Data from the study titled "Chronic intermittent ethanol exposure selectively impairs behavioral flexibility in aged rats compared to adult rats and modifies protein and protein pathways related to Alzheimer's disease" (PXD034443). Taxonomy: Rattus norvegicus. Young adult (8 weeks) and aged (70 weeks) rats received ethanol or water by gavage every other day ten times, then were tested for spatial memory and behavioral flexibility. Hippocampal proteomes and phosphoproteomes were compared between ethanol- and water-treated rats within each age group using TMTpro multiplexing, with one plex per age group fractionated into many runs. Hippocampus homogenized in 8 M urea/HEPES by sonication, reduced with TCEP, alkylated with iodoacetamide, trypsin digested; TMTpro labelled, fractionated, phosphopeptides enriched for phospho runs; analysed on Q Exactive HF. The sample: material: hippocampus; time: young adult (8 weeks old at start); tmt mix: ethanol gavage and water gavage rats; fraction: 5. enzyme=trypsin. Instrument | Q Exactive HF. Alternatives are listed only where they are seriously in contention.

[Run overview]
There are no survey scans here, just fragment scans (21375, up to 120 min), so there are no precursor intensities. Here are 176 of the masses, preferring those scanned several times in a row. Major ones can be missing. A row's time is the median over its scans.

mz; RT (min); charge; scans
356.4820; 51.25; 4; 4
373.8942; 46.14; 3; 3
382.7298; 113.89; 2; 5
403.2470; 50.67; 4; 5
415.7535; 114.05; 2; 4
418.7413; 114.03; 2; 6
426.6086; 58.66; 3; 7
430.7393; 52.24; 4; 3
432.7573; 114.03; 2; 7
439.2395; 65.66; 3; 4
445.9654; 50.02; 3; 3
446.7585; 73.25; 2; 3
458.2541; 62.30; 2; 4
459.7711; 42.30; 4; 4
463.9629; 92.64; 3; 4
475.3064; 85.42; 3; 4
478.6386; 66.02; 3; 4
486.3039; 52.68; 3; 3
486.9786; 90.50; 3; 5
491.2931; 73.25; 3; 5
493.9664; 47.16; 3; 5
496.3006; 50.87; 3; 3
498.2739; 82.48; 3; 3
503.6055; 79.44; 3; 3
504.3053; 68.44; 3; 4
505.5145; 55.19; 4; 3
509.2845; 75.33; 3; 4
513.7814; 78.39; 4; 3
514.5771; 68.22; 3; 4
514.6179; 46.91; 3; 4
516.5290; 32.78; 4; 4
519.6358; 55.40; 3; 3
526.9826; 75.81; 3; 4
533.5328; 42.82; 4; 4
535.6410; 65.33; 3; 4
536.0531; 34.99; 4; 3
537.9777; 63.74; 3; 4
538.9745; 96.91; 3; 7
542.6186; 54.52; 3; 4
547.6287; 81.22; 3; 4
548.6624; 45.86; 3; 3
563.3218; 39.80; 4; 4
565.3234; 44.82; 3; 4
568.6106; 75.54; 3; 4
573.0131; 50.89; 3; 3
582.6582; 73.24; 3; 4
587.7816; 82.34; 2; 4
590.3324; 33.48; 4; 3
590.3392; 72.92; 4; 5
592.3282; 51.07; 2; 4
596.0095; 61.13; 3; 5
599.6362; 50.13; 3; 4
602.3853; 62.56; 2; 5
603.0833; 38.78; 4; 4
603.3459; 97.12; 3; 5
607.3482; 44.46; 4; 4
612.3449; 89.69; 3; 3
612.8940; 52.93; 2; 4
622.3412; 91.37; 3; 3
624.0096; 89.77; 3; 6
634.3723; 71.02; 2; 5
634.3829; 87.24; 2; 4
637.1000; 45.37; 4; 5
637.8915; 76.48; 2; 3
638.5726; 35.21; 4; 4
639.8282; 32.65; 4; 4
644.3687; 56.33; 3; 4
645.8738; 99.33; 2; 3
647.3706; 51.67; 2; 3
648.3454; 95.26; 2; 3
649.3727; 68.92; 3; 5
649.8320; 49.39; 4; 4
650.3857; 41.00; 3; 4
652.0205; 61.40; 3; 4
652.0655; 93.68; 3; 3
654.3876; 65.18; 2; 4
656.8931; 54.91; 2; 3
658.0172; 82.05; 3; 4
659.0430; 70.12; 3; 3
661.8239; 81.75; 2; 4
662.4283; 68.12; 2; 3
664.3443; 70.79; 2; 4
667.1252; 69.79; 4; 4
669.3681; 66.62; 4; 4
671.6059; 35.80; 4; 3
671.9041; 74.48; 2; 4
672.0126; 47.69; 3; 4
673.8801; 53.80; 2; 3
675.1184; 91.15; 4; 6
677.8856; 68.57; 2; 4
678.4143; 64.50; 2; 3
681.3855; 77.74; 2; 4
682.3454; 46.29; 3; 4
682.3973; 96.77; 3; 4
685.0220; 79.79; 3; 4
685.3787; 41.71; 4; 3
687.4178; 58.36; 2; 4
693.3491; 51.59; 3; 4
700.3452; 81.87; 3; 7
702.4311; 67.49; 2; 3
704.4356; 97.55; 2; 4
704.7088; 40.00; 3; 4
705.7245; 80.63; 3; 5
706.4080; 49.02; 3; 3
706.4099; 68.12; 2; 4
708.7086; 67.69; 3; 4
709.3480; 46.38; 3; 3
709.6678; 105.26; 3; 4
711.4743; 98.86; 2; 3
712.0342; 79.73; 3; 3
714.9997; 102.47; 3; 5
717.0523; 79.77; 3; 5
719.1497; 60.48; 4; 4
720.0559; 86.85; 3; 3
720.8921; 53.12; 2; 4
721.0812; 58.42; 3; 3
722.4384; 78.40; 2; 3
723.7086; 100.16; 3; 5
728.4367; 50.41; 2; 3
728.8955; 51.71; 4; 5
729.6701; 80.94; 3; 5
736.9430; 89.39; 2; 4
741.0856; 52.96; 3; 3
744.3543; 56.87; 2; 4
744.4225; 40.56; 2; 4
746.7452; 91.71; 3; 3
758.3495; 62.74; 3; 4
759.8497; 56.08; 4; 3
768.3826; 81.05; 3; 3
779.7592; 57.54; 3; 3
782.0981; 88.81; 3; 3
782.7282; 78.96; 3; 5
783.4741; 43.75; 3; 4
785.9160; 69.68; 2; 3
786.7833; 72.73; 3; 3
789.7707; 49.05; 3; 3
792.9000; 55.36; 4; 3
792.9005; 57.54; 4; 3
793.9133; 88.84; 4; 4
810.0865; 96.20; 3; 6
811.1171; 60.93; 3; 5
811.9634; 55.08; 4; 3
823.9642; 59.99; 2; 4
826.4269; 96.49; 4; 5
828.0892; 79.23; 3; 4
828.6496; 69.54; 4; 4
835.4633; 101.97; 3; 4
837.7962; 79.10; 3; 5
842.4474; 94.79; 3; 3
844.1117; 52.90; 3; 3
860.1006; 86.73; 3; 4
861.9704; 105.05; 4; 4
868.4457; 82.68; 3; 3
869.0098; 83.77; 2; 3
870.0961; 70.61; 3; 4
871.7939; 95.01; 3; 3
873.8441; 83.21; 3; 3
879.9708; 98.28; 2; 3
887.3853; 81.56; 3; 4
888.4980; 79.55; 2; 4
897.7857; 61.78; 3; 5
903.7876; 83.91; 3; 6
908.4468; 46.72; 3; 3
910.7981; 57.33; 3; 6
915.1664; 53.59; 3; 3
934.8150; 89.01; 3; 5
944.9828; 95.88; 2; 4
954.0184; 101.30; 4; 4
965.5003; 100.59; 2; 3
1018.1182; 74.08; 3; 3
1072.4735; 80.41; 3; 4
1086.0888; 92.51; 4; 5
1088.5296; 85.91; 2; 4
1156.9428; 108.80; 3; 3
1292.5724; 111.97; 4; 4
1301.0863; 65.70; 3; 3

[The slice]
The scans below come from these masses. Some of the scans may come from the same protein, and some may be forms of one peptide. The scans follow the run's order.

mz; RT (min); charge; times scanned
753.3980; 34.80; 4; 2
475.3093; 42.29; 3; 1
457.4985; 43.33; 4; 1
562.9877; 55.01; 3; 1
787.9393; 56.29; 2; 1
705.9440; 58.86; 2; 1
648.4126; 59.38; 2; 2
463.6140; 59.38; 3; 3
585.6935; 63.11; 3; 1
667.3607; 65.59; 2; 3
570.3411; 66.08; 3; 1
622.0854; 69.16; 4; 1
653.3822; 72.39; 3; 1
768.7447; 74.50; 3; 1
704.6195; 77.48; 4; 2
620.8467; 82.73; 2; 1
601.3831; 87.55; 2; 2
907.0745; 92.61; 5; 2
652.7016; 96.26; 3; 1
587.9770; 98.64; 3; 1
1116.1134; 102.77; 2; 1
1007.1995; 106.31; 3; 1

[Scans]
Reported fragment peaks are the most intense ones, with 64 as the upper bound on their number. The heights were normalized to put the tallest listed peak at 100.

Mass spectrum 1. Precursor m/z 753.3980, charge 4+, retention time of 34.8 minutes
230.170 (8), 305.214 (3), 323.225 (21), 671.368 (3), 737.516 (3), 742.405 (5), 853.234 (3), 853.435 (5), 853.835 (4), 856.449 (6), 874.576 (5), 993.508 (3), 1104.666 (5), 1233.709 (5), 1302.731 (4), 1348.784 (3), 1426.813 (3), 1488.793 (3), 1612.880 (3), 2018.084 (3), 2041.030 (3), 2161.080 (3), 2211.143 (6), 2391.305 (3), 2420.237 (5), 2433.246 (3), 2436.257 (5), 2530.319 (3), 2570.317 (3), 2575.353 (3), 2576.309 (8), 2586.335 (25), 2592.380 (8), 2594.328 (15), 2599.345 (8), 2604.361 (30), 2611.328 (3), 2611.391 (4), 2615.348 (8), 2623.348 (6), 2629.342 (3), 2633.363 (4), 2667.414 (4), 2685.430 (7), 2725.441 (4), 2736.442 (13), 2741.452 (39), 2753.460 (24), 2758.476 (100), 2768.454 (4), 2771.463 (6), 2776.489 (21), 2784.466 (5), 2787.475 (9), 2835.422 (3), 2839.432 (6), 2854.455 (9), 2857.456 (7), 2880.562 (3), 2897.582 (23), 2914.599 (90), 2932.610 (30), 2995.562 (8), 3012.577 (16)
Peak annotations: none
Proposed sequence: unknown

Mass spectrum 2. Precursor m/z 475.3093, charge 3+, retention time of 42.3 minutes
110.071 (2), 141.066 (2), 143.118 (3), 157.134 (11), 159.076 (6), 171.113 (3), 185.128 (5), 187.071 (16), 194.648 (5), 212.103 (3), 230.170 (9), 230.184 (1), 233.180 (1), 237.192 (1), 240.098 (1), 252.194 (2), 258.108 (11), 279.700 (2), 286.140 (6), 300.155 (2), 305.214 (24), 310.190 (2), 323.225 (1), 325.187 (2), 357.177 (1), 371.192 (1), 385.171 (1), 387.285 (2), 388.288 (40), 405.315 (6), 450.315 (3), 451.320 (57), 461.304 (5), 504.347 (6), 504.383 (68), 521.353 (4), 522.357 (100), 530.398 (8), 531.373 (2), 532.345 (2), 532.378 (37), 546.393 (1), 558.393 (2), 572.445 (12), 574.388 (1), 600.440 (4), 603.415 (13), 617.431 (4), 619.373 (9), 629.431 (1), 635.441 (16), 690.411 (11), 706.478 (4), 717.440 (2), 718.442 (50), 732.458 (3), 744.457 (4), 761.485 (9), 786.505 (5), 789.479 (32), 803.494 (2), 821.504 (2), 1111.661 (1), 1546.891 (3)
Peak annotations: 451.320 [y1 +K[TMTpro]], 522.357 [y2 +A], 635.441 [y3 +L], 706.478 [y4 +A], 821.504 [y5 +D], 532.378 [b2 +K[TMTpro]V], 603.415 [b3 +A], 718.442 [b4 +D], 789.479 [b5 +A], 504.347 [y2-H2O], 617.431 [y3-H2O], 803.494 [y5-H2O], 405.315 [a1], 504.383 [a2], 761.485 [a5], 143.118 [internal VA-CO], 157.134 [internal AL-CO], 159.076 [internal AD-CO], 171.113 [internal VA], 185.128 [internal AL], 187.071 [internal AD], 258.108 [internal ADA], 286.140 [internal VAD], 300.155 [internal DAL], 357.177 [internal VADA], 371.192 [internal ADAL], 305.214 [whole tag]
Proposed sequence: K[TMTpro]VADALAK[TMTpro]
Match confidence: 95%
From: Hemoglobin subunit alpha-1/2 (Hba1, P01946) (or a close relative)

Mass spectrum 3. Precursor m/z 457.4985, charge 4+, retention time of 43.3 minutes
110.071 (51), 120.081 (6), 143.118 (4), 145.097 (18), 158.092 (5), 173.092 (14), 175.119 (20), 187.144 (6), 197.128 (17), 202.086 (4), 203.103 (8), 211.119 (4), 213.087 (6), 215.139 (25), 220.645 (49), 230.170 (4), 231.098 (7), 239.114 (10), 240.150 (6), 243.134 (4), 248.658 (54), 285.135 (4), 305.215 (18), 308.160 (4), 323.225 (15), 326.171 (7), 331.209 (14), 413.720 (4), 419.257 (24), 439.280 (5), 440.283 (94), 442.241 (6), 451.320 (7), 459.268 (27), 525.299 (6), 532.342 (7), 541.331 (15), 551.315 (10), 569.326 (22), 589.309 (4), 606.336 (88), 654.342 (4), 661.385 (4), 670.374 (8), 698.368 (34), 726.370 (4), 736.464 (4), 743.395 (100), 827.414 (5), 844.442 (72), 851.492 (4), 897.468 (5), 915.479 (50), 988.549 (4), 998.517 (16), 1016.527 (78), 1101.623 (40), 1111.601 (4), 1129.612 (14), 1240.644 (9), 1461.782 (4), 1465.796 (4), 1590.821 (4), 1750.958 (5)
Peak annotations: 175.119 [y1 +R], 331.209 [y3 +GV], 459.268 [y4 +Q], 606.336 [y5 +F], 743.395 [y6 +H], 844.442 [y7 +T], 915.479 [y8 +A], 1016.527 [y9 +T], 1129.612 [y10 +I], 569.326 [b2 +[TMTpro]-YT], 698.368 [b3 +E], 158.092 [y1-NH3], 442.241 [y4-NH3], 589.309 [y5-NH3], 726.370 [y6-NH3], 827.414 [y7-NH3], 413.720 [y7-H2O^2], 897.468 [y8-H2O], 998.517 [y9-H2O], 1111.601 [y10-H2O], 1240.644 [y11-H2O], 551.315 [b2-H2O], 440.283 [a1], 541.331 [a2], 670.374 [a3], 145.097 [internal TA-CO], 173.092 [internal TA], 187.144 [internal IT-CO], 197.128 [internal IT-H2O], 203.103 [internal TE-CO], 211.119 [internal TH-CO], 213.087 [internal TE-H2O], 215.139 [internal IT], 231.098 [internal TE], 239.114 [internal TH], 243.134 [internal EI], 285.135 [internal HF], 110.071 [imm. H], 120.081 [imm. F], 305.215 [whole tag]
Proposed sequence: [TMTpro]-YTEITATHFQGVR
Match confidence: 99%
From: Glycogen debranching enzyme (Agl, A6HVA9)

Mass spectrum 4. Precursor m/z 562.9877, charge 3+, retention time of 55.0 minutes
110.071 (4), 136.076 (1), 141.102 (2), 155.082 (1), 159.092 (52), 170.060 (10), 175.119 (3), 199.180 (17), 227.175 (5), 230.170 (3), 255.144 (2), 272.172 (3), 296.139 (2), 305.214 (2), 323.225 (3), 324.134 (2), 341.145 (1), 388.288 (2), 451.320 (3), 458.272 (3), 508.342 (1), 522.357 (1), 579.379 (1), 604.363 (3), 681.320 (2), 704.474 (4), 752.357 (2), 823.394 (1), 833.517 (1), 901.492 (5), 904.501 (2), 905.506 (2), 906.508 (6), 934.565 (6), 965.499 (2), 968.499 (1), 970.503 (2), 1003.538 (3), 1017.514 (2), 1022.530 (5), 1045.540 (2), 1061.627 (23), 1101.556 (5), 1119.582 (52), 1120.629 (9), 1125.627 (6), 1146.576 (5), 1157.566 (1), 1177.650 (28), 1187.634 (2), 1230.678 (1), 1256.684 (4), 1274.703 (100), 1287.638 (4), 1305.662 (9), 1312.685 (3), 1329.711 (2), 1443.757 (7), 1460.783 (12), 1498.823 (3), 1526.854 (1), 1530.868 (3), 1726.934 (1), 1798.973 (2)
Peak annotations: 175.119 [y1 +R], 272.172 [y2 +P], 704.474 [y3 +K[TMTpro]], 833.517 [y4 +E], 934.565 [y5 +T], 1120.629 [y7 +GE], 1177.650 [y8 +G], 1274.703 [y9 +P], 1460.783 [y10 +W], 227.175 [b2 +II], 255.144 [y2-NH3], 1256.684 [y9-H2O], 1443.757 [y10-NH3], 199.180 [a2], 155.082 [internal PG], 341.145 [internal PGGE], 159.092 [imm. W], 305.214 [whole tag]
Proposed sequence: IIWPGGETEK[TMTpro]PR
Match confidence: 99%
From: Glutamate receptor ionotropic, NMDA 1 (Grin1, P35439)

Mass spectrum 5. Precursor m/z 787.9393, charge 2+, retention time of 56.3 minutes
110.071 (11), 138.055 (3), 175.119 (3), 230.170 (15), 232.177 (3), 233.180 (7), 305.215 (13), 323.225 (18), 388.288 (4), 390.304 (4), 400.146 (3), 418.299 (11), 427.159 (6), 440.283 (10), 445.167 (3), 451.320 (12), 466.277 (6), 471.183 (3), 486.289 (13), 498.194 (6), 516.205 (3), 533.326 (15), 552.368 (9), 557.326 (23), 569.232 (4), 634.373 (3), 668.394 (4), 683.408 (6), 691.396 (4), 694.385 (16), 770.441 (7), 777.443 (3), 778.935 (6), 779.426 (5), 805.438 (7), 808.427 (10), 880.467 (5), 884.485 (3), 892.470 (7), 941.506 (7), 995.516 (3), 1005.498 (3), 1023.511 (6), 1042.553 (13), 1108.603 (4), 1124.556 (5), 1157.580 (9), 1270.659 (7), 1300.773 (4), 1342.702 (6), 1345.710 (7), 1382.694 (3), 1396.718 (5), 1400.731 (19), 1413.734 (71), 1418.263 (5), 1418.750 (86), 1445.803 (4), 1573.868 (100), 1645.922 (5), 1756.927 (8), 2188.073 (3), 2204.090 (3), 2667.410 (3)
Peak annotations: 451.320 [y1 +K[TMTpro]], 552.368 [y2 +T], 683.408 [y3 +M], 770.441 [y4 +S], 884.485 [y5 +N], 941.506 [y6 +G], 1042.553 [y7 +T], 1157.580 [y8 +D], 418.299 [b1 +[TMTpro]-L], 533.326 [b2 +D], 634.373 [b3 +T], 691.396 [b4 +G], 805.438 [b5 +N], 892.470 [b6 +S], 1023.511 [b7 +M], 1124.556 [b8 +T], 1005.498 [b7-H2O], 390.304 [a1], 777.443 [a5], 995.516 [a7], 778.935 [precursor-H2O^2], 779.426 [precursor-NH3^2], 305.215 [whole tag]
Proposed sequence: [TMTpro]-LDTGNSMTK[TMTpro]
Match confidence: 99%
From: Centrosomal protein of 41 kDa (Cep41, A6IEH4)

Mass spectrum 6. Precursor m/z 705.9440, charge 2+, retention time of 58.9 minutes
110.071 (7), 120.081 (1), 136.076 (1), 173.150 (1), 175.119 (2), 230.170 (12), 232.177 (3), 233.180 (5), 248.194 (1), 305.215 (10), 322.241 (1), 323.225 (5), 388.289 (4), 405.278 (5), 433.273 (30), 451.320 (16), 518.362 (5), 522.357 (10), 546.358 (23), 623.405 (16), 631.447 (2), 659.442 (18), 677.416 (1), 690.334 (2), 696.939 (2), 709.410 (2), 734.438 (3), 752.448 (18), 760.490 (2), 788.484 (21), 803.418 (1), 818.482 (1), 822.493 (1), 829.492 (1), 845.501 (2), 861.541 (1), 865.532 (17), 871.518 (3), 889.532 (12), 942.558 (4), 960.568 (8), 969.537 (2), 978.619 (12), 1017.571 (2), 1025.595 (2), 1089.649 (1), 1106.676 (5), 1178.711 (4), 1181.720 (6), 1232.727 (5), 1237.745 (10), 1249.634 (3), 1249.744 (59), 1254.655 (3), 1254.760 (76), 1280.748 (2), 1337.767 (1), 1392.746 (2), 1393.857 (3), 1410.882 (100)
Peak annotations: 451.320 [y1 +K[TMTpro]], 522.357 [y2 +A], 623.405 [y3 +T], 752.448 [y4 +E], 865.532 [y5 +I], 978.619 [y6 +I], 433.273 [b1 +[TMTpro]-Q], 546.358 [b2 +I], 659.442 [b3 +I], 788.484 [b4 +E], 889.532 [b5 +T], 960.568 [b6 +A], 734.438 [y4-H2O], 871.518 [b5-H2O], 942.558 [b6-H2O], 405.278 [a1], 518.362 [a2], 631.447 [a3], 760.490 [a4], 861.541 [a5], 696.939 [precursor-H2O^2], 1410.882 [precursor], 305.215 [whole tag]
Proposed sequence: [TMTpro]-QIIETAK[TMTpro]
Match confidence: 99%
From: a variant or close relative of SWI/SNF-related matrix-associated actin-dependent regulator of chromatin subfamily A member 4 (Smarca4, Q8K1P7)

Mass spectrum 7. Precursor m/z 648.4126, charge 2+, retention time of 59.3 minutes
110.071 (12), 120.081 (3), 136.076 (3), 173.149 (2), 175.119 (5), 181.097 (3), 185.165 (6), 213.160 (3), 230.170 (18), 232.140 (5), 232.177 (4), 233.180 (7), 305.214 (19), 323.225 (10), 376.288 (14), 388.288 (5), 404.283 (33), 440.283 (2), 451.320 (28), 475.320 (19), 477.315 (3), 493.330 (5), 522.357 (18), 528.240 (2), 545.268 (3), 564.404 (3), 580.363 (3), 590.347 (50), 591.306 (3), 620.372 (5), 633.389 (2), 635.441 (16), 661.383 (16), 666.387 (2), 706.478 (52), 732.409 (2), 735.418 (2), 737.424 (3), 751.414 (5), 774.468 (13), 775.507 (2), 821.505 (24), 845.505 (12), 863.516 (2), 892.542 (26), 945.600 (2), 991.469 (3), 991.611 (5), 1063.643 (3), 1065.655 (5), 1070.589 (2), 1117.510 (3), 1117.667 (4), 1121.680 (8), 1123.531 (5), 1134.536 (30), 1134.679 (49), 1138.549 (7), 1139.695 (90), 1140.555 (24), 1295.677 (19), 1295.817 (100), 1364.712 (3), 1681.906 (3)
Against scan 2, this peptide measures about 128.10 Da lighter. Shared peaks include scan 2's y1, y2, y3, y4 and y5. Moved by the same mass: scan 2's b2 to 404.283 (b1 here), b3 to 475.320 (b2 here), b4 to 590.347 (b3 here), b5 to 661.383 (b4 here).
Peak annotations: 451.320 [y1 +K[TMTpro]], 522.357 [y2 +A], 635.441 [y3 +L], 706.478 [y4 +A], 821.505 [y5 +D], 892.542 [y6 +A], 404.283 [b1 +[TMTpro]-V], 475.320 [b2 +A], 590.347 [b3 +D], 661.383 [b4 +A], 774.468 [b5 +L], 845.505 [b6 +A], 376.288 [a1], 633.389 [a4], 1295.817 [precursor], 305.214 [whole tag]
Proposed sequence: [TMTpro]-VADALAK[TMTpro]
Match confidence: 99%
From: Hemoglobin subunit alpha-1/2 (Hba1, P01946) (or a close relative)

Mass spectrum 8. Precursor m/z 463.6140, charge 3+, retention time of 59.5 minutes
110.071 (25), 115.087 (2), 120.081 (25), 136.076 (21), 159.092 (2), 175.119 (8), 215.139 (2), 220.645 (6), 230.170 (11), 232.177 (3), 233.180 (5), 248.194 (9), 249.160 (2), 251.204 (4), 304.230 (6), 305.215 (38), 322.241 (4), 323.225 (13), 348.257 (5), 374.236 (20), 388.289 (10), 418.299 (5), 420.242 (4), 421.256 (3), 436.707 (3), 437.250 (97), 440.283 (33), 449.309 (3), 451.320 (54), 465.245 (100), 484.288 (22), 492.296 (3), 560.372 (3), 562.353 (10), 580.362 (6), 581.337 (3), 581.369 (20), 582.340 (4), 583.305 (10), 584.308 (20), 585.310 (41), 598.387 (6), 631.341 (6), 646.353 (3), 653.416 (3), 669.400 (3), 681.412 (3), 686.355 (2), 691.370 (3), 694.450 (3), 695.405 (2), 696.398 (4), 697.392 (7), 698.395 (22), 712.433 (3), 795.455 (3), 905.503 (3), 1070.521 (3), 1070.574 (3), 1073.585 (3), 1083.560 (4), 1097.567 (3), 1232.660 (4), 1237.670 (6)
Peak annotations: none
Proposed sequence: unassigned

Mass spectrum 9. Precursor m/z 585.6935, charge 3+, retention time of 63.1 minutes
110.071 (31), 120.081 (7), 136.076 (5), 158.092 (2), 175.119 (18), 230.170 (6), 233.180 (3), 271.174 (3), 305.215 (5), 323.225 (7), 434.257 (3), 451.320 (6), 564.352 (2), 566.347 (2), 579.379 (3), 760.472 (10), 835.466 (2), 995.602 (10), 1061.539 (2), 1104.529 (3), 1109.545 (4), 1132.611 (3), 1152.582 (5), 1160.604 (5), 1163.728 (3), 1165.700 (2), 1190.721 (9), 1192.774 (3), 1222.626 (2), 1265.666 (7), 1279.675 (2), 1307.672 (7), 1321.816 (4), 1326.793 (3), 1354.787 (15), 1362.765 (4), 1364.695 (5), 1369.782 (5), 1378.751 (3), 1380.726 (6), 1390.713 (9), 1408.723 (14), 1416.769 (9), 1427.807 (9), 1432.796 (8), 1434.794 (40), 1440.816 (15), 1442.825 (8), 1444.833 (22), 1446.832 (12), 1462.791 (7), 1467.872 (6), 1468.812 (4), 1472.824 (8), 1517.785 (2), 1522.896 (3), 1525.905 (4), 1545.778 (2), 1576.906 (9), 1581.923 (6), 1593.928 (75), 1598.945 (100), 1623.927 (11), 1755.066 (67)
Peak annotations: 175.119 [y1 +R], 564.352 [y4 +YIL], 760.472 [y6 +PV], 1192.774 [y7 +K[TMTpro]], 1321.816 [y8 +E], 434.257 [b1 +[TMTpro]-E], 995.602 [b3 +EK[TMTpro]], 1354.787 [b6 +PVY], 1467.872 [b7 +I], 158.092 [y1-NH3], 271.174 [y2-NH3], 1326.793 [a6], 1755.066 [precursor], 136.076 [imm. Y], 305.215 [whole tag]
Proposed sequence: [TMTpro]-EEK[TMTpro]PVYILR
Match confidence: 90%
From: Cadherin-6 (Cdh6, P55280)

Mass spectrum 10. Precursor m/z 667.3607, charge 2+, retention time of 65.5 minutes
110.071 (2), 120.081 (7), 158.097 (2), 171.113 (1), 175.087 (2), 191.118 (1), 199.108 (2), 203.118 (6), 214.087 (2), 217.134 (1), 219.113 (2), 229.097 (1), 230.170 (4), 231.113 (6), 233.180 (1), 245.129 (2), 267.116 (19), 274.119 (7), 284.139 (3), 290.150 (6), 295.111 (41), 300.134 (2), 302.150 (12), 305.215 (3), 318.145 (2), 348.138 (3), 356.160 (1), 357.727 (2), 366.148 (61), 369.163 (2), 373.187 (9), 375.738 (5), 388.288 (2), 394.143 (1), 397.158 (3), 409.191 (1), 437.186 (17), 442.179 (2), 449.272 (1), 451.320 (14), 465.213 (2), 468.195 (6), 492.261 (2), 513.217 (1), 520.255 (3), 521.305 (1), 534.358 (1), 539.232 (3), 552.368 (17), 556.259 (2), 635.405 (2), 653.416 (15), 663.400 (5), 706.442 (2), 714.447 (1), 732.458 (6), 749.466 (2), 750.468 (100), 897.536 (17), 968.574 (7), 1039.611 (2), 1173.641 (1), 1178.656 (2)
Peak annotations: 451.320 [y1 +K[TMTpro]], 552.368 [y2 +T], 653.416 [y3 +T], 750.468 [y4 +P], 375.738 [y4^2], 897.536 [y5 +F], 449.272 [y5^2], 968.574 [y6 +A], 1039.611 [y7 +A], 295.111 [b2 +M[Oxidation]F], 366.148 [b3 +A], 437.186 [b4 +A], 534.358 [y2-H2O], 635.405 [y3-H2O], 732.458 [y4-H2O], 231.113 [b2-CH4SO], 302.150 [b3-CH4SO], 348.138 [b3-H2O], 373.187 [b4-CH4SO], 520.255 [b5-CH4SO], 267.116 [a2], 409.191 [a4], 171.113 [internal PT-CO], 191.118 [internal FA-CO], 199.108 [internal PT], 217.134 [internal FP-CO], 219.113 [internal FA], 245.129 [internal FP], 290.150 [internal FAA], 120.081 [imm. F], 305.215 [whole tag]
Proposed sequence: M[Oxidation]FAAFPTTK[TMTpro]
Match confidence: 99%
From: Hemoglobin subunit alpha-1/2 (Hba1, P01946) (or a close relative)

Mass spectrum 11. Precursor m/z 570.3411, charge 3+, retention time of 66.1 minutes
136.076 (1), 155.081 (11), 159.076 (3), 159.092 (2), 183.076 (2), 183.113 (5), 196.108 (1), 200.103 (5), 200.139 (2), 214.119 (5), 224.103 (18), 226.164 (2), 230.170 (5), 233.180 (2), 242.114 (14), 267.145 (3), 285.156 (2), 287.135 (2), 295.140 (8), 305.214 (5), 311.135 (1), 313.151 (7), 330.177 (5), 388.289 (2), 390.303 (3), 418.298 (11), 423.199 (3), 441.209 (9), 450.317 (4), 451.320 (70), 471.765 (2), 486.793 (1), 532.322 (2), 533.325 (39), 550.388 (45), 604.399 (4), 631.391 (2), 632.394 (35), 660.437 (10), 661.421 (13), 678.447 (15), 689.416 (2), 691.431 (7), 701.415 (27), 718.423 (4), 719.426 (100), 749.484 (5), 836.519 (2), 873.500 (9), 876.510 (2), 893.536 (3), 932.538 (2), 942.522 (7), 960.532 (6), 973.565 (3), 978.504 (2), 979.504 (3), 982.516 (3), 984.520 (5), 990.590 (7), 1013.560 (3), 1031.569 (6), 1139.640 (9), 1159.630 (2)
Peak annotations: 451.320 [y1 +K[TMTpro]], 226.164 [y1^2], 550.388 [y2 +V], 678.447 [y3 +Q], 749.484 [y4 +A], 836.519 [y5 +S], 893.536 [y6 +G], 990.590 [y7 +P], 418.298 [b1 +[TMTpro]-I], 533.325 [b2 +D], 632.394 [b3 +V], 719.426 [b4 +S], 873.500 [b6 +PG], 960.532 [b7 +S], 1031.569 [b8 +A], 1159.630 [b9 +Q], 660.437 [y3-H2O], 661.421 [y3-NH3], 876.510 [y6-NH3], 973.565 [y7-NH3], 486.793 [y7-H2O^2], 701.415 [b4-H2O], 942.522 [b7-H2O], 1013.560 [b8-H2O], 390.303 [a1], 604.399 [a3], 691.431 [a4], 932.538 [a7], 155.081 [internal PG], 159.076 [internal SA], 200.103 [internal AQ], 224.103 [internal SPG-H2O], 242.114 [internal SPG], 287.135 [internal SAQ], 313.151 [internal PGSA], 441.209 [internal PGSAQ], 305.214 [whole tag]
Proposed sequence: [TMTpro]-IDVSPGSAQVK[TMTpro]
Match confidence: 99%
From: Hemoglobin subunit alpha-1/2 (Hba1, P01946) (or a close relative)

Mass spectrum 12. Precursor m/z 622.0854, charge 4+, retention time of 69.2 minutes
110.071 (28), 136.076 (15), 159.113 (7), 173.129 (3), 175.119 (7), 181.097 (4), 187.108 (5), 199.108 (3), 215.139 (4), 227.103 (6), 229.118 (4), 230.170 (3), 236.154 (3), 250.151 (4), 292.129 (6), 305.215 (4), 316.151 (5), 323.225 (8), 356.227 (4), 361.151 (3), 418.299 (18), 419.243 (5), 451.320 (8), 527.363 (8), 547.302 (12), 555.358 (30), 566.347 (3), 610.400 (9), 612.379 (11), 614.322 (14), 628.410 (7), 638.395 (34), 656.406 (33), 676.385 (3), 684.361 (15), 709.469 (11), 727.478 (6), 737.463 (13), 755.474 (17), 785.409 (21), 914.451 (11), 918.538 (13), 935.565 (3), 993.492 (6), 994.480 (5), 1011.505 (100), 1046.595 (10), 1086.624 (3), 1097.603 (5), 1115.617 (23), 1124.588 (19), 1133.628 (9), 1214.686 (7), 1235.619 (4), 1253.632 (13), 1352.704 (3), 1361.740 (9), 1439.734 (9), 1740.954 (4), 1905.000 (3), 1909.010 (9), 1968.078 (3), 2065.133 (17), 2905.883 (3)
Peak annotations: 175.119 [y1 +R], 419.243 [y3 +ML], 547.302 [y4 +Q], 684.361 [y5 +H], 785.409 [y6 +T], 914.451 [y7 +E], 1011.505 [y8 +P], 1124.588 [y9 +L], 1253.632 [y10 +E], 1352.704 [y11 +V], 1439.734 [y12 +S], 418.299 [b1 +[TMTpro]-L], 555.358 [b2 +H], 656.406 [b3 +T], 755.474 [b4 +V], 918.538 [b5 +Y], 1046.595 [b6 +Q], 1133.628 [b7 +S], 1361.740 [b9 +VE], 993.492 [y8-H2O], 994.480 [y8-NH3], 1235.619 [y10-H2O], 638.395 [b3-H2O], 737.463 [b4-H2O], 1115.617 [b7-H2O], 1214.686 [b8-H2O], 527.363 [a2], 628.410 [a3], 727.478 [a4], 159.113 [internal SV-CO], 187.108 [internal SV], 199.108 [internal PE-CO], 227.103 [internal PE], 229.118 [internal VE], 292.129 [internal YQ], 316.151 [internal SVE], 110.071 [imm. H], 136.076 [imm. Y], 305.215 [whole tag]
Proposed sequence: [TMTpro]-LHTVYQSVELPETHQMLR
Match confidence: 99%
From: Short-chain specific acyl-CoA dehydrogenase, mitochondrial (Acads, P15651)

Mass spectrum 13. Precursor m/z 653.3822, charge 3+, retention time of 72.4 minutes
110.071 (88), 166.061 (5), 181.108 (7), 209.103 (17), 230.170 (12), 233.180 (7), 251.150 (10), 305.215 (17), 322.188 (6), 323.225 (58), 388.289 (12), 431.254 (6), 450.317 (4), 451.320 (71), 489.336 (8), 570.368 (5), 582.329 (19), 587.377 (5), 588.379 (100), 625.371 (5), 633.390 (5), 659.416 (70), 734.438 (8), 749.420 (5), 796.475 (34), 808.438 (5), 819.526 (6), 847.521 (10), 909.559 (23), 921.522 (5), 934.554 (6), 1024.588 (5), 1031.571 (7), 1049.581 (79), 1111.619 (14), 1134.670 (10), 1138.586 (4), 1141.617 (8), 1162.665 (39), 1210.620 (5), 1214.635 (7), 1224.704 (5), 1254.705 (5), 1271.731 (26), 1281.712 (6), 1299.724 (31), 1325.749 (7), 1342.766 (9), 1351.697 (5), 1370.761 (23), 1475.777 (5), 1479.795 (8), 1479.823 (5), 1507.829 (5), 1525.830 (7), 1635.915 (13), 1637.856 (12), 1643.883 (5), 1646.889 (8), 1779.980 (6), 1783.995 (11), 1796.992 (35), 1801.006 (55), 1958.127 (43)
Peak annotations: 451.320 [y1 +K[TMTpro]], 588.379 [y2 +H], 659.416 [y3 +A], 796.475 [y4 +H], 909.559 [y5 +L], 1024.588 [y6 +D], 1111.619 [y7 +S], 1224.704 [y8 +L], 1325.749 [y9 +T], 633.390 [b4], 734.438 [b5 +T], 847.521 [b6 +L], 934.554 [b7 +S], 1049.581 [b8 +D], 1162.665 [b9 +L], 1299.724 [b10 +H], 1370.761 [b11 +A], 1507.829 [b12 +H], 570.368 [y2-H2O], 1031.571 [b8-H2O], 1281.712 [b10-H2O], 819.526 [a6], 1134.670 [a9], 1271.731 [a10], 1342.766 [a11], 1479.823 [a12], 1958.127 [precursor], 181.108 [internal HA-CO], 209.103 [internal HA], 251.150 [internal LH], 322.188 [internal LHA], 110.071 [imm. H], 305.215 [whole tag]
Proposed sequence: [TMTpro]-GALSTLSDLHAHK[TMTpro]
Match confidence: 99%
From: Hemoglobin subunit alpha-1/2 (Hba1, P01946) (or a close relative)

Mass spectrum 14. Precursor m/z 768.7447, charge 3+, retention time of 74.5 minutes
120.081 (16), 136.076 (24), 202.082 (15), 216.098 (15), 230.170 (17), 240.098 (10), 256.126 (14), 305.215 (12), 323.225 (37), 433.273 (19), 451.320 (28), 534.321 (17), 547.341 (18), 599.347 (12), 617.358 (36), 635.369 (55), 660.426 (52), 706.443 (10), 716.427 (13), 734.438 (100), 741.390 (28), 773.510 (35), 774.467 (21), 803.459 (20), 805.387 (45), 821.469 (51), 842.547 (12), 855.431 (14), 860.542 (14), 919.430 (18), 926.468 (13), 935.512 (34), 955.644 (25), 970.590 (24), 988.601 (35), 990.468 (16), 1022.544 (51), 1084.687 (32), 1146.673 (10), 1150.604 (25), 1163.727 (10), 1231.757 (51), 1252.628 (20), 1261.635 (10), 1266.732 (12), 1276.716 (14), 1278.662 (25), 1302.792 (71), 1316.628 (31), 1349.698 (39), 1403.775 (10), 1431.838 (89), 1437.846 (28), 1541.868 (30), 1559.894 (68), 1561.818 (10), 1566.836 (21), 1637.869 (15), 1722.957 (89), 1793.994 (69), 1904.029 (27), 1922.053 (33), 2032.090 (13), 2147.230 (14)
Peak annotations: 805.387 [y7], 919.430 [y8 +N], 990.468 [y9 +A], 1316.628 [y13], 547.341 [b2 +[TMTpro]-EL], 660.426 [b3 +L], 773.510 [b4 +L], 860.542 [b5 +S], 988.601 [b6 +Q], 741.390 [y7-CH4SO], 855.431 [y8-CH4SO], 926.468 [y9-CH4SO], 1252.628 [y13-CH4SO], 970.590 [b6-H2O], 305.215 [whole tag]
Proposed sequence: [TMTpro]-ELLLSQPGTAANPTSPM[Oxidation]TR
Match confidence: 90%
From: Synaptosomal-associated protein 47 (Snap47, Q6P6S0)

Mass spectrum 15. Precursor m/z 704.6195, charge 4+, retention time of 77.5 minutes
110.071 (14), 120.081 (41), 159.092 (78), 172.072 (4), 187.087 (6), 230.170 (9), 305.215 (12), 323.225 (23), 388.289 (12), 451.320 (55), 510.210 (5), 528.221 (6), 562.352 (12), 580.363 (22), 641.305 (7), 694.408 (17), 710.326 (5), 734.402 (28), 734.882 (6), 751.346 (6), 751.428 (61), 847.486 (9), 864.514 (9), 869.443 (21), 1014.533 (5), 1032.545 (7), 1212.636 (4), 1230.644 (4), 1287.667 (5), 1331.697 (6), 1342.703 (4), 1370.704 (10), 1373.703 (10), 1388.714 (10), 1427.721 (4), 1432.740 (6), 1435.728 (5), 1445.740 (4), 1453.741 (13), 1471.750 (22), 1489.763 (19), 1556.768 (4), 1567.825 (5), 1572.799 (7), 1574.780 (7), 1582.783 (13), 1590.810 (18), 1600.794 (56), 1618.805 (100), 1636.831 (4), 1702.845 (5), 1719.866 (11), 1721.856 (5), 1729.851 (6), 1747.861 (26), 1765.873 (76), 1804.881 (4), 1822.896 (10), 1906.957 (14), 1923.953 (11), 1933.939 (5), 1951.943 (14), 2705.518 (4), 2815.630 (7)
Peak annotations: 451.320 [y1 +K[TMTpro]], 580.363 [y2 +E], 694.408 [y3 +N], 751.428 [y4 +G], 864.514 [y5 +L], 1032.545 [b7], 1230.644 [b9 +PT], 1287.667 [b10 +G], 1388.714 [b11 +T], 1489.763 [b12 +T], 1618.805 [b13 +E], 1765.873 [b14 +F], 1951.943 [b15 +W], 562.352 [y2-H2O], 734.402 [y4-NH3], 847.486 [y5-NH3], 1014.533 [b7-H2O], 1212.636 [b9-H2O], 1370.704 [b11-H2O], 1471.750 [b12-H2O], 1600.794 [b13-H2O], 1747.861 [b14-H2O], 1933.939 [b15-H2O], 1590.810 [a13], 1923.953 [a15], 172.072 [internal GN], 110.071 [imm. H], 120.081 [imm. F], 159.092 [imm. W], 305.215 [whole tag]
Proposed sequence: [TMTpro]-EGFGHLSPTGTTEFWLGNEK[TMTpro]
Match confidence: 99%
From: Fibrinogen gamma chain (Fgg, P02680)

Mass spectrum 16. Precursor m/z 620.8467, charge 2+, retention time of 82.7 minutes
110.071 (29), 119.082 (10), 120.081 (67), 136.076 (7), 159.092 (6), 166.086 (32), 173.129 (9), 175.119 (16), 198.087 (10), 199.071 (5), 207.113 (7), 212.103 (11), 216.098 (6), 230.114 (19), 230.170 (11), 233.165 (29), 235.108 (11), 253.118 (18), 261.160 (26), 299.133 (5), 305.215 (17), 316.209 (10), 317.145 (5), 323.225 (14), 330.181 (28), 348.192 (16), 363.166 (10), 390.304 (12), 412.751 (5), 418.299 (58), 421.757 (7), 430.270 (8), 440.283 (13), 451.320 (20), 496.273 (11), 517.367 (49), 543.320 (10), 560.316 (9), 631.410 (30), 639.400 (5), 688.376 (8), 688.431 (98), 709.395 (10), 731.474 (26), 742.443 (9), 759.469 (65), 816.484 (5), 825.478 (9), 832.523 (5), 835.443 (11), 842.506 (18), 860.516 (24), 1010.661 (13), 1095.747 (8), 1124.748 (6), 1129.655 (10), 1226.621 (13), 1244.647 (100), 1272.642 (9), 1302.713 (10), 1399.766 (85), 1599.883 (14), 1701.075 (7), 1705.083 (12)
Peak annotations: 166.086 [y1 +F], 253.118 [y2 +S], 418.299 [b1 +[TMTpro]-L], 517.367 [b2 +V], 631.410 [b3 +N], 688.431 [b4 +G], 759.469 [b5 +A], 860.516 [b6 +T], 235.108 [y2-H2O], 363.166 [y3-H2O], 742.443 [b5-NH3], 842.506 [b6-H2O], 390.304 [a1], 731.474 [a5], 832.523 [a6], 198.087 [internal QS-H2O], 212.103 [internal TQ-H2O], 216.098 [internal QS], 230.114 [internal TQ], 299.133 [internal TQS-H2O], 317.145 [internal TQS], 120.081 [imm. F], 305.215 [whole tag]
Proposed sequence: [TMTpro]-LVNGATQSF
Match confidence: 99%
From: Focal adhesion kinase 1 (Ptk2, O35346)

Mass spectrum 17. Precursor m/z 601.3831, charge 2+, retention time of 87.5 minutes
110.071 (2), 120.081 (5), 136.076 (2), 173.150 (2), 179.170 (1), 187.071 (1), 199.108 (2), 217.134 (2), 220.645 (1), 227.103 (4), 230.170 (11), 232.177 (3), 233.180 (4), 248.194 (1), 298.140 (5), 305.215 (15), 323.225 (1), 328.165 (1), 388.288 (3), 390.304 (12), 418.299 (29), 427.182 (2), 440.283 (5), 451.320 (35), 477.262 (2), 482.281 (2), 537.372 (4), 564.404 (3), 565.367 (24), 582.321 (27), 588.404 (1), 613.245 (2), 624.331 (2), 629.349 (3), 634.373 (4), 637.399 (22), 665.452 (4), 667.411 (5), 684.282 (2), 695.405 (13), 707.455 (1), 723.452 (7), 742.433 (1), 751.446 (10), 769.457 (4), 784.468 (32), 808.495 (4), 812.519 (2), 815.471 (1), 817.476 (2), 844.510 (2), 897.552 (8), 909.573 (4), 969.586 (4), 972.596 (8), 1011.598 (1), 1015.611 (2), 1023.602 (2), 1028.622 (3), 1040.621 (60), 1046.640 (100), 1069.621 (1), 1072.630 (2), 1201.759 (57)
Peak annotations: none
Proposed sequence: none found

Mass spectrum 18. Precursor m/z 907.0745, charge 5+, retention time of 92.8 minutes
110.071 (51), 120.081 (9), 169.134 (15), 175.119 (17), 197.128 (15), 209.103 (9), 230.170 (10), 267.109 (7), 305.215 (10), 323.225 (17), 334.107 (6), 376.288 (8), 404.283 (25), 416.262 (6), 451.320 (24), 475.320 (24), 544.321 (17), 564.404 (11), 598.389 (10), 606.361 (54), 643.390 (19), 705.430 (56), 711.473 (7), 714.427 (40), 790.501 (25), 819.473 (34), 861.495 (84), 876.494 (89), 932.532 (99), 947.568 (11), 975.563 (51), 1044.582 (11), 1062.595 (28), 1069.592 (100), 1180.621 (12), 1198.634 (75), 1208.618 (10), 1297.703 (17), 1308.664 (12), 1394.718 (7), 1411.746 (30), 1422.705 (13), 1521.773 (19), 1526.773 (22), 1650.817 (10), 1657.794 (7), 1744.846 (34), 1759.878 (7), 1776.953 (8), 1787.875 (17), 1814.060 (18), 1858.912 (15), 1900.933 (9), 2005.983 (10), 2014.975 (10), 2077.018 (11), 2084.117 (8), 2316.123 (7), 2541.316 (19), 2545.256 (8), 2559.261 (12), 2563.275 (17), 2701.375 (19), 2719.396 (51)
Peak annotations: none
Proposed sequence: not identified

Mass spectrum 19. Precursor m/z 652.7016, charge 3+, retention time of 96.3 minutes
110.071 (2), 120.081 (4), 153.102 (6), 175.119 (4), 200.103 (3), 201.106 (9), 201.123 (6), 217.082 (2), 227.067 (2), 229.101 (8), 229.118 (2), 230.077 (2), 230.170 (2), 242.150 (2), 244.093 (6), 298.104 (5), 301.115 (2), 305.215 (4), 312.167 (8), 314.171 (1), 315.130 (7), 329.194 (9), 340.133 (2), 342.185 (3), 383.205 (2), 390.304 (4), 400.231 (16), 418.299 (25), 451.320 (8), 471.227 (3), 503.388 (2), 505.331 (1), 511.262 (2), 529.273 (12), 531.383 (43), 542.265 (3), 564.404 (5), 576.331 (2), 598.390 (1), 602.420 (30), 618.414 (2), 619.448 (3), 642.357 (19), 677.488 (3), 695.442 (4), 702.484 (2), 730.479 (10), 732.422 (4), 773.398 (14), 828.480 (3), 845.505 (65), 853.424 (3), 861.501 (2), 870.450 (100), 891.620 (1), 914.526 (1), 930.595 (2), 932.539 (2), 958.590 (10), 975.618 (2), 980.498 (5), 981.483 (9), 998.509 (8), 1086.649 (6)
Peak annotations: 175.119 [y1 +R], 329.194 [y3 +PG], 400.231 [y4 +A], 529.273 [y5 +E], 642.357 [y6 +L], 773.398 [y7 +M], 870.450 [y8 +P], 998.509 [y9 +Q], 418.299 [b1 +[TMTpro]-L], 531.383 [b2 +I], 602.420 [b3 +A], 730.479 [b4 +Q], 845.505 [b5 +D], 958.590 [b6 +L], 1086.649 [b7 +Q], 312.167 [y3-NH3], 383.205 [y4-NH3], 511.262 [y5-H2O], 853.424 [y8-NH3], 980.498 [y9-H2O], 981.483 [y9-NH3], 828.480 [b5-NH3], 390.304 [a1], 503.388 [a2], 702.484 [a4], 930.595 [a6], 200.103 [internal AQ], 201.106 [internal PM-CO], 201.123 [internal DL-CO], 229.101 [internal PM], 229.118 [internal DL], 242.150 [internal LQ], 244.093 [internal QD], 314.171 [internal LEA], 315.130 [internal AQD], 342.185 [internal PML], 471.227 [internal PMLE], 542.265 [internal PMLEA], 305.215 [whole tag]
Proposed sequence: [TMTpro]-LIAQDLQPMLEAPGR
Match confidence: 99%
From: Junctophilin-4 (Jph4, Q69FB3)

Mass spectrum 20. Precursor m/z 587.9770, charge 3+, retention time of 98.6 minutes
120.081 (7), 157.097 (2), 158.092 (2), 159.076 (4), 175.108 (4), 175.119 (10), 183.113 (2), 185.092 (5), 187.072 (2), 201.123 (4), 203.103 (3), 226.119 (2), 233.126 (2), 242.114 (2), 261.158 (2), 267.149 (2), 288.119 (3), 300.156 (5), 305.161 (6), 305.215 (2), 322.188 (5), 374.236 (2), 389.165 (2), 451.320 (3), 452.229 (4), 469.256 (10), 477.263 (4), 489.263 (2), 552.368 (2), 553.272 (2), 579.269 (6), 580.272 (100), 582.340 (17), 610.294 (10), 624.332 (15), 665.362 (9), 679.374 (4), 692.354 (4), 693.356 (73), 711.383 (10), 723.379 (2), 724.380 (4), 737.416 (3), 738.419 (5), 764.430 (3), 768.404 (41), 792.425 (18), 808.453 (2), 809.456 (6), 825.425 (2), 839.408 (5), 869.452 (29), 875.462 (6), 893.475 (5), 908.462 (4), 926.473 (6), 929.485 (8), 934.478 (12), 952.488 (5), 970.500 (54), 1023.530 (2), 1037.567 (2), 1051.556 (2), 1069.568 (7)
Peak annotations: 175.119 [y1 +R], 322.188 [y2 +F], 469.256 [y3 +F], 582.340 [y4 +L], 711.383 [y5 +E], 768.404 [y6 +G], 869.452 [y7 +T], 970.500 [y8 +T], 1069.568 [y9 +V], 580.272 [b2 +[TMTpro]-C[Carbamidomethyl]D], 693.356 [b3 +L], 792.425 [b4 +V], 893.475 [b5 +T], 158.092 [y1-NH3], 305.161 [y2-NH3], 452.229 [y3-NH3], 952.488 [y8-H2O], 875.462 [b5-H2O], 665.362 [a3], 764.430 [a4], 159.076 [internal TG], 175.108 [internal TT-CO], 183.113 [internal VT-H2O], 185.092 [internal TT-H2O], 187.072 [internal GE], 201.123 [internal VT], 203.103 [internal TT], 261.158 [internal LF], 288.119 [internal TGE], 300.156 [internal GEL], 389.165 [internal TTGE], 120.081 [imm. F], 305.215 [whole tag]
Proposed sequence: [TMTpro]-C[Carbamidomethyl]DLVTTGELFFR
Match confidence: 99%
From: Glutamate receptor ionotropic, NMDA 1 (Grin1, P35439)

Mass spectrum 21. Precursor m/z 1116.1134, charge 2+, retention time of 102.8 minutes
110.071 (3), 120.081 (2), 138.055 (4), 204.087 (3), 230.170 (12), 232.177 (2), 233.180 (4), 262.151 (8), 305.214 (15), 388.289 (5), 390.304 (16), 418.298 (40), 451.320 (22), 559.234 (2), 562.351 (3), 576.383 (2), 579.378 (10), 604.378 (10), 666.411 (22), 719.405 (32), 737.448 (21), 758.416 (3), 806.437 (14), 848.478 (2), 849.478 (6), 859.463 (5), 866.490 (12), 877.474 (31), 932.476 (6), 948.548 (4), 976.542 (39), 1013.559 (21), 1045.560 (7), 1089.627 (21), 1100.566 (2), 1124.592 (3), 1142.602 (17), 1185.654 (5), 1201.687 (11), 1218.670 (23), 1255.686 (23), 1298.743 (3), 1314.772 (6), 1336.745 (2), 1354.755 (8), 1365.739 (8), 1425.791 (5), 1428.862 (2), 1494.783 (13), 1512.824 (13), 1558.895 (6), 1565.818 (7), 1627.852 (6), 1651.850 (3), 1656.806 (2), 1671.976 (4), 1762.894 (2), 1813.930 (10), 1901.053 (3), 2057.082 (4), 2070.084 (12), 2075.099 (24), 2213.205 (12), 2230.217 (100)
Peak annotations: 451.320 [y1 +K[TMTpro]], 579.378 [y2 +Q], 666.411 [y3 +S], 737.448 [y4 +A], 866.490 [y5 +E], 1013.559 [y6 +F], 1142.602 [y7 +E], 1255.686 [y8 +L], 1354.755 [y9 +V], 1425.791 [y10 +A], 1512.824 [y11 +S], 1627.852 [y12 +D], 1813.930 [y13 +W], 418.298 [b1 +[TMTpro]-I], 604.378 [b2 +W], 719.405 [b3 +D], 806.437 [b4 +S], 877.474 [b5 +A], 976.542 [b6 +V], 1089.627 [b7 +L], 1218.670 [b8 +E], 1365.739 [b9 +F], 1494.783 [b10 +E], 1565.818 [b11 +A], 562.351 [y2-NH3], 848.478 [y5-H2O], 1124.592 [y7-H2O], 1336.745 [y9-H2O], 859.463 [b5-H2O], 1762.894 [b13-H2O], 390.304 [a1], 576.383 [a2], 849.478 [a5], 948.548 [a6], 120.081 [imm. F], 305.214 [whole tag]
Proposed sequence: [TMTpro]-IWDSAVLEFEASQK[TMTpro]
Match confidence: 99%
From: Glutamate receptor ionotropic, NMDA 1 (Grin1, P35439)

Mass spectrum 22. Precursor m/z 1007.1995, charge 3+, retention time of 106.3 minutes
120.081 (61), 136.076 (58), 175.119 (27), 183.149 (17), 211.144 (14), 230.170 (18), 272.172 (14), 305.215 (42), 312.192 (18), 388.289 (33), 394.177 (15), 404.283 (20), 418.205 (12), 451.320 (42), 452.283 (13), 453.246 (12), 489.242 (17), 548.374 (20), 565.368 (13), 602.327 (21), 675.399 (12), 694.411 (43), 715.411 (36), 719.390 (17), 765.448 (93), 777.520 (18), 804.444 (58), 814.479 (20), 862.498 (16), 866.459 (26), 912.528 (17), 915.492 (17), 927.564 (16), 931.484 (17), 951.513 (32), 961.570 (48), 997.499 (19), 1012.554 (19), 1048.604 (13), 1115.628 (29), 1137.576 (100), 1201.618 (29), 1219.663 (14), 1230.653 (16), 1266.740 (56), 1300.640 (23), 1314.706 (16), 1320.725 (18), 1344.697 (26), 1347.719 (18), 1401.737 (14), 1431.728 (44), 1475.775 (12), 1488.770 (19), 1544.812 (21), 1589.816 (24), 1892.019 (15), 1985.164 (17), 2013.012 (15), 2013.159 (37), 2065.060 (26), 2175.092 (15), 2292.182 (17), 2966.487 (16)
Peak annotations: 175.119 [y1 +R], 418.205 [y4 +AGD], 489.242 [y5 +A], 602.327 [y6 +L], 715.411 [y7 +I], 814.479 [y8 +V], 927.564 [y9 +L], 1115.628 [y11 +GM], 1230.653 [y12 +D], 1344.697 [y13 +N], 1431.728 [y14 +S], 1544.812 [y15 +L], 452.283 [b1 +[TMTpro]-F], 565.368 [b2 +L], 694.411 [b3 +E], 765.448 [b4 +A], 862.498 [b5 +P], 961.570 [b6 +V], 1048.604 [b7 +S], 1219.663 [b9 +GN], 1347.719 [b10 +Q], 1475.775 [b11 +Q], 120.081 [imm. F], 305.215 [whole tag]
Proposed sequence: [TMTpro]-FLEAPVSGNQQLSNDGMLVILAAGDR
Match confidence: 99%
From: Cytokine-like nuclear factor N-PAC (Glyr1, Q5RKH0)

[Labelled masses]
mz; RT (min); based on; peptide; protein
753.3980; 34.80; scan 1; not assigned; -
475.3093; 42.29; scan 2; K[TMTpro]VADALAK[TMTpro]; Hba1 (or a close relative)
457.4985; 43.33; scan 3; [TMTpro]-YTEITATHFQGVR; Agl
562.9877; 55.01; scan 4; IIWPGGETEK[TMTpro]PR; Grin1
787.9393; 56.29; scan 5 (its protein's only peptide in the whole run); [TMTpro]-LDTGNSMTK[TMTpro]; Cep41 (rests on one peptide)
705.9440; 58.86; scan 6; [TMTpro]-QIIETAK[TMTpro]; a variant or close relative of Smarca4
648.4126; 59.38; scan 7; [TMTpro]-VADALAK[TMTpro]; Hba1 (or a close relative)
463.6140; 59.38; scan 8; not assigned; -
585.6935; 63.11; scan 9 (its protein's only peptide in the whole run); [TMTpro]-EEK[TMTpro]PVYILR; Cdh6 (rests on one peptide)
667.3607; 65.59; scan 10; M[Oxidation]FAAFPTTK[TMTpro]; Hba1 (or a close relative)
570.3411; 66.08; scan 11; [TMTpro]-IDVSPGSAQVK[TMTpro]; Hba1 (or a close relative)
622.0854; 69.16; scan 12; [TMTpro]-LHTVYQSVELPETHQMLR; Acads
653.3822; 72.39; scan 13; [TMTpro]-GALSTLSDLHAHK[TMTpro]; Hba1 (or a close relative)
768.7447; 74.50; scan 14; [TMTpro]-ELLLSQPGTAANPTSPM[Oxidation]TR; Snap47
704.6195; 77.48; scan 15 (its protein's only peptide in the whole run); [TMTpro]-EGFGHLSPTGTTEFWLGNEK[TMTpro]; Fgg (rests on one peptide)
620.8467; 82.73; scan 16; [TMTpro]-LVNGATQSF; Ptk2
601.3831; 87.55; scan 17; not assigned; -
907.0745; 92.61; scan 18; not assigned; -
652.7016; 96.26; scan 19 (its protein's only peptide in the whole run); [TMTpro]-LIAQDLQPMLEAPGR; Jph4 (rests on one peptide)
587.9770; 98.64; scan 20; [TMTpro]-C[Carbamidomethyl]DLVTTGELFFR; Grin1
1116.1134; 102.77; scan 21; [TMTpro]-IWDSAVLEFEASQK[TMTpro]; Grin1
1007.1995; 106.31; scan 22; [TMTpro]-FLEAPVSGNQQLSNDGMLVILAAGDR; Glyr1

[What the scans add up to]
- Scans 2, 7, 10, 11 and 13: 5 peptides of Hemoglobin subunit alpha-1/2 (Hba1, P01946). These scans cover residues 33-41, 47-57, 62-69 and 79-91 of its 142 residues.
- Scans 4, 20 and 21: 3 peptides of Glutamate receptor ionotropic, NMDA 1 (Grin1, P35439). These scans cover residues 379-390 and 730-755 of its 938 residues.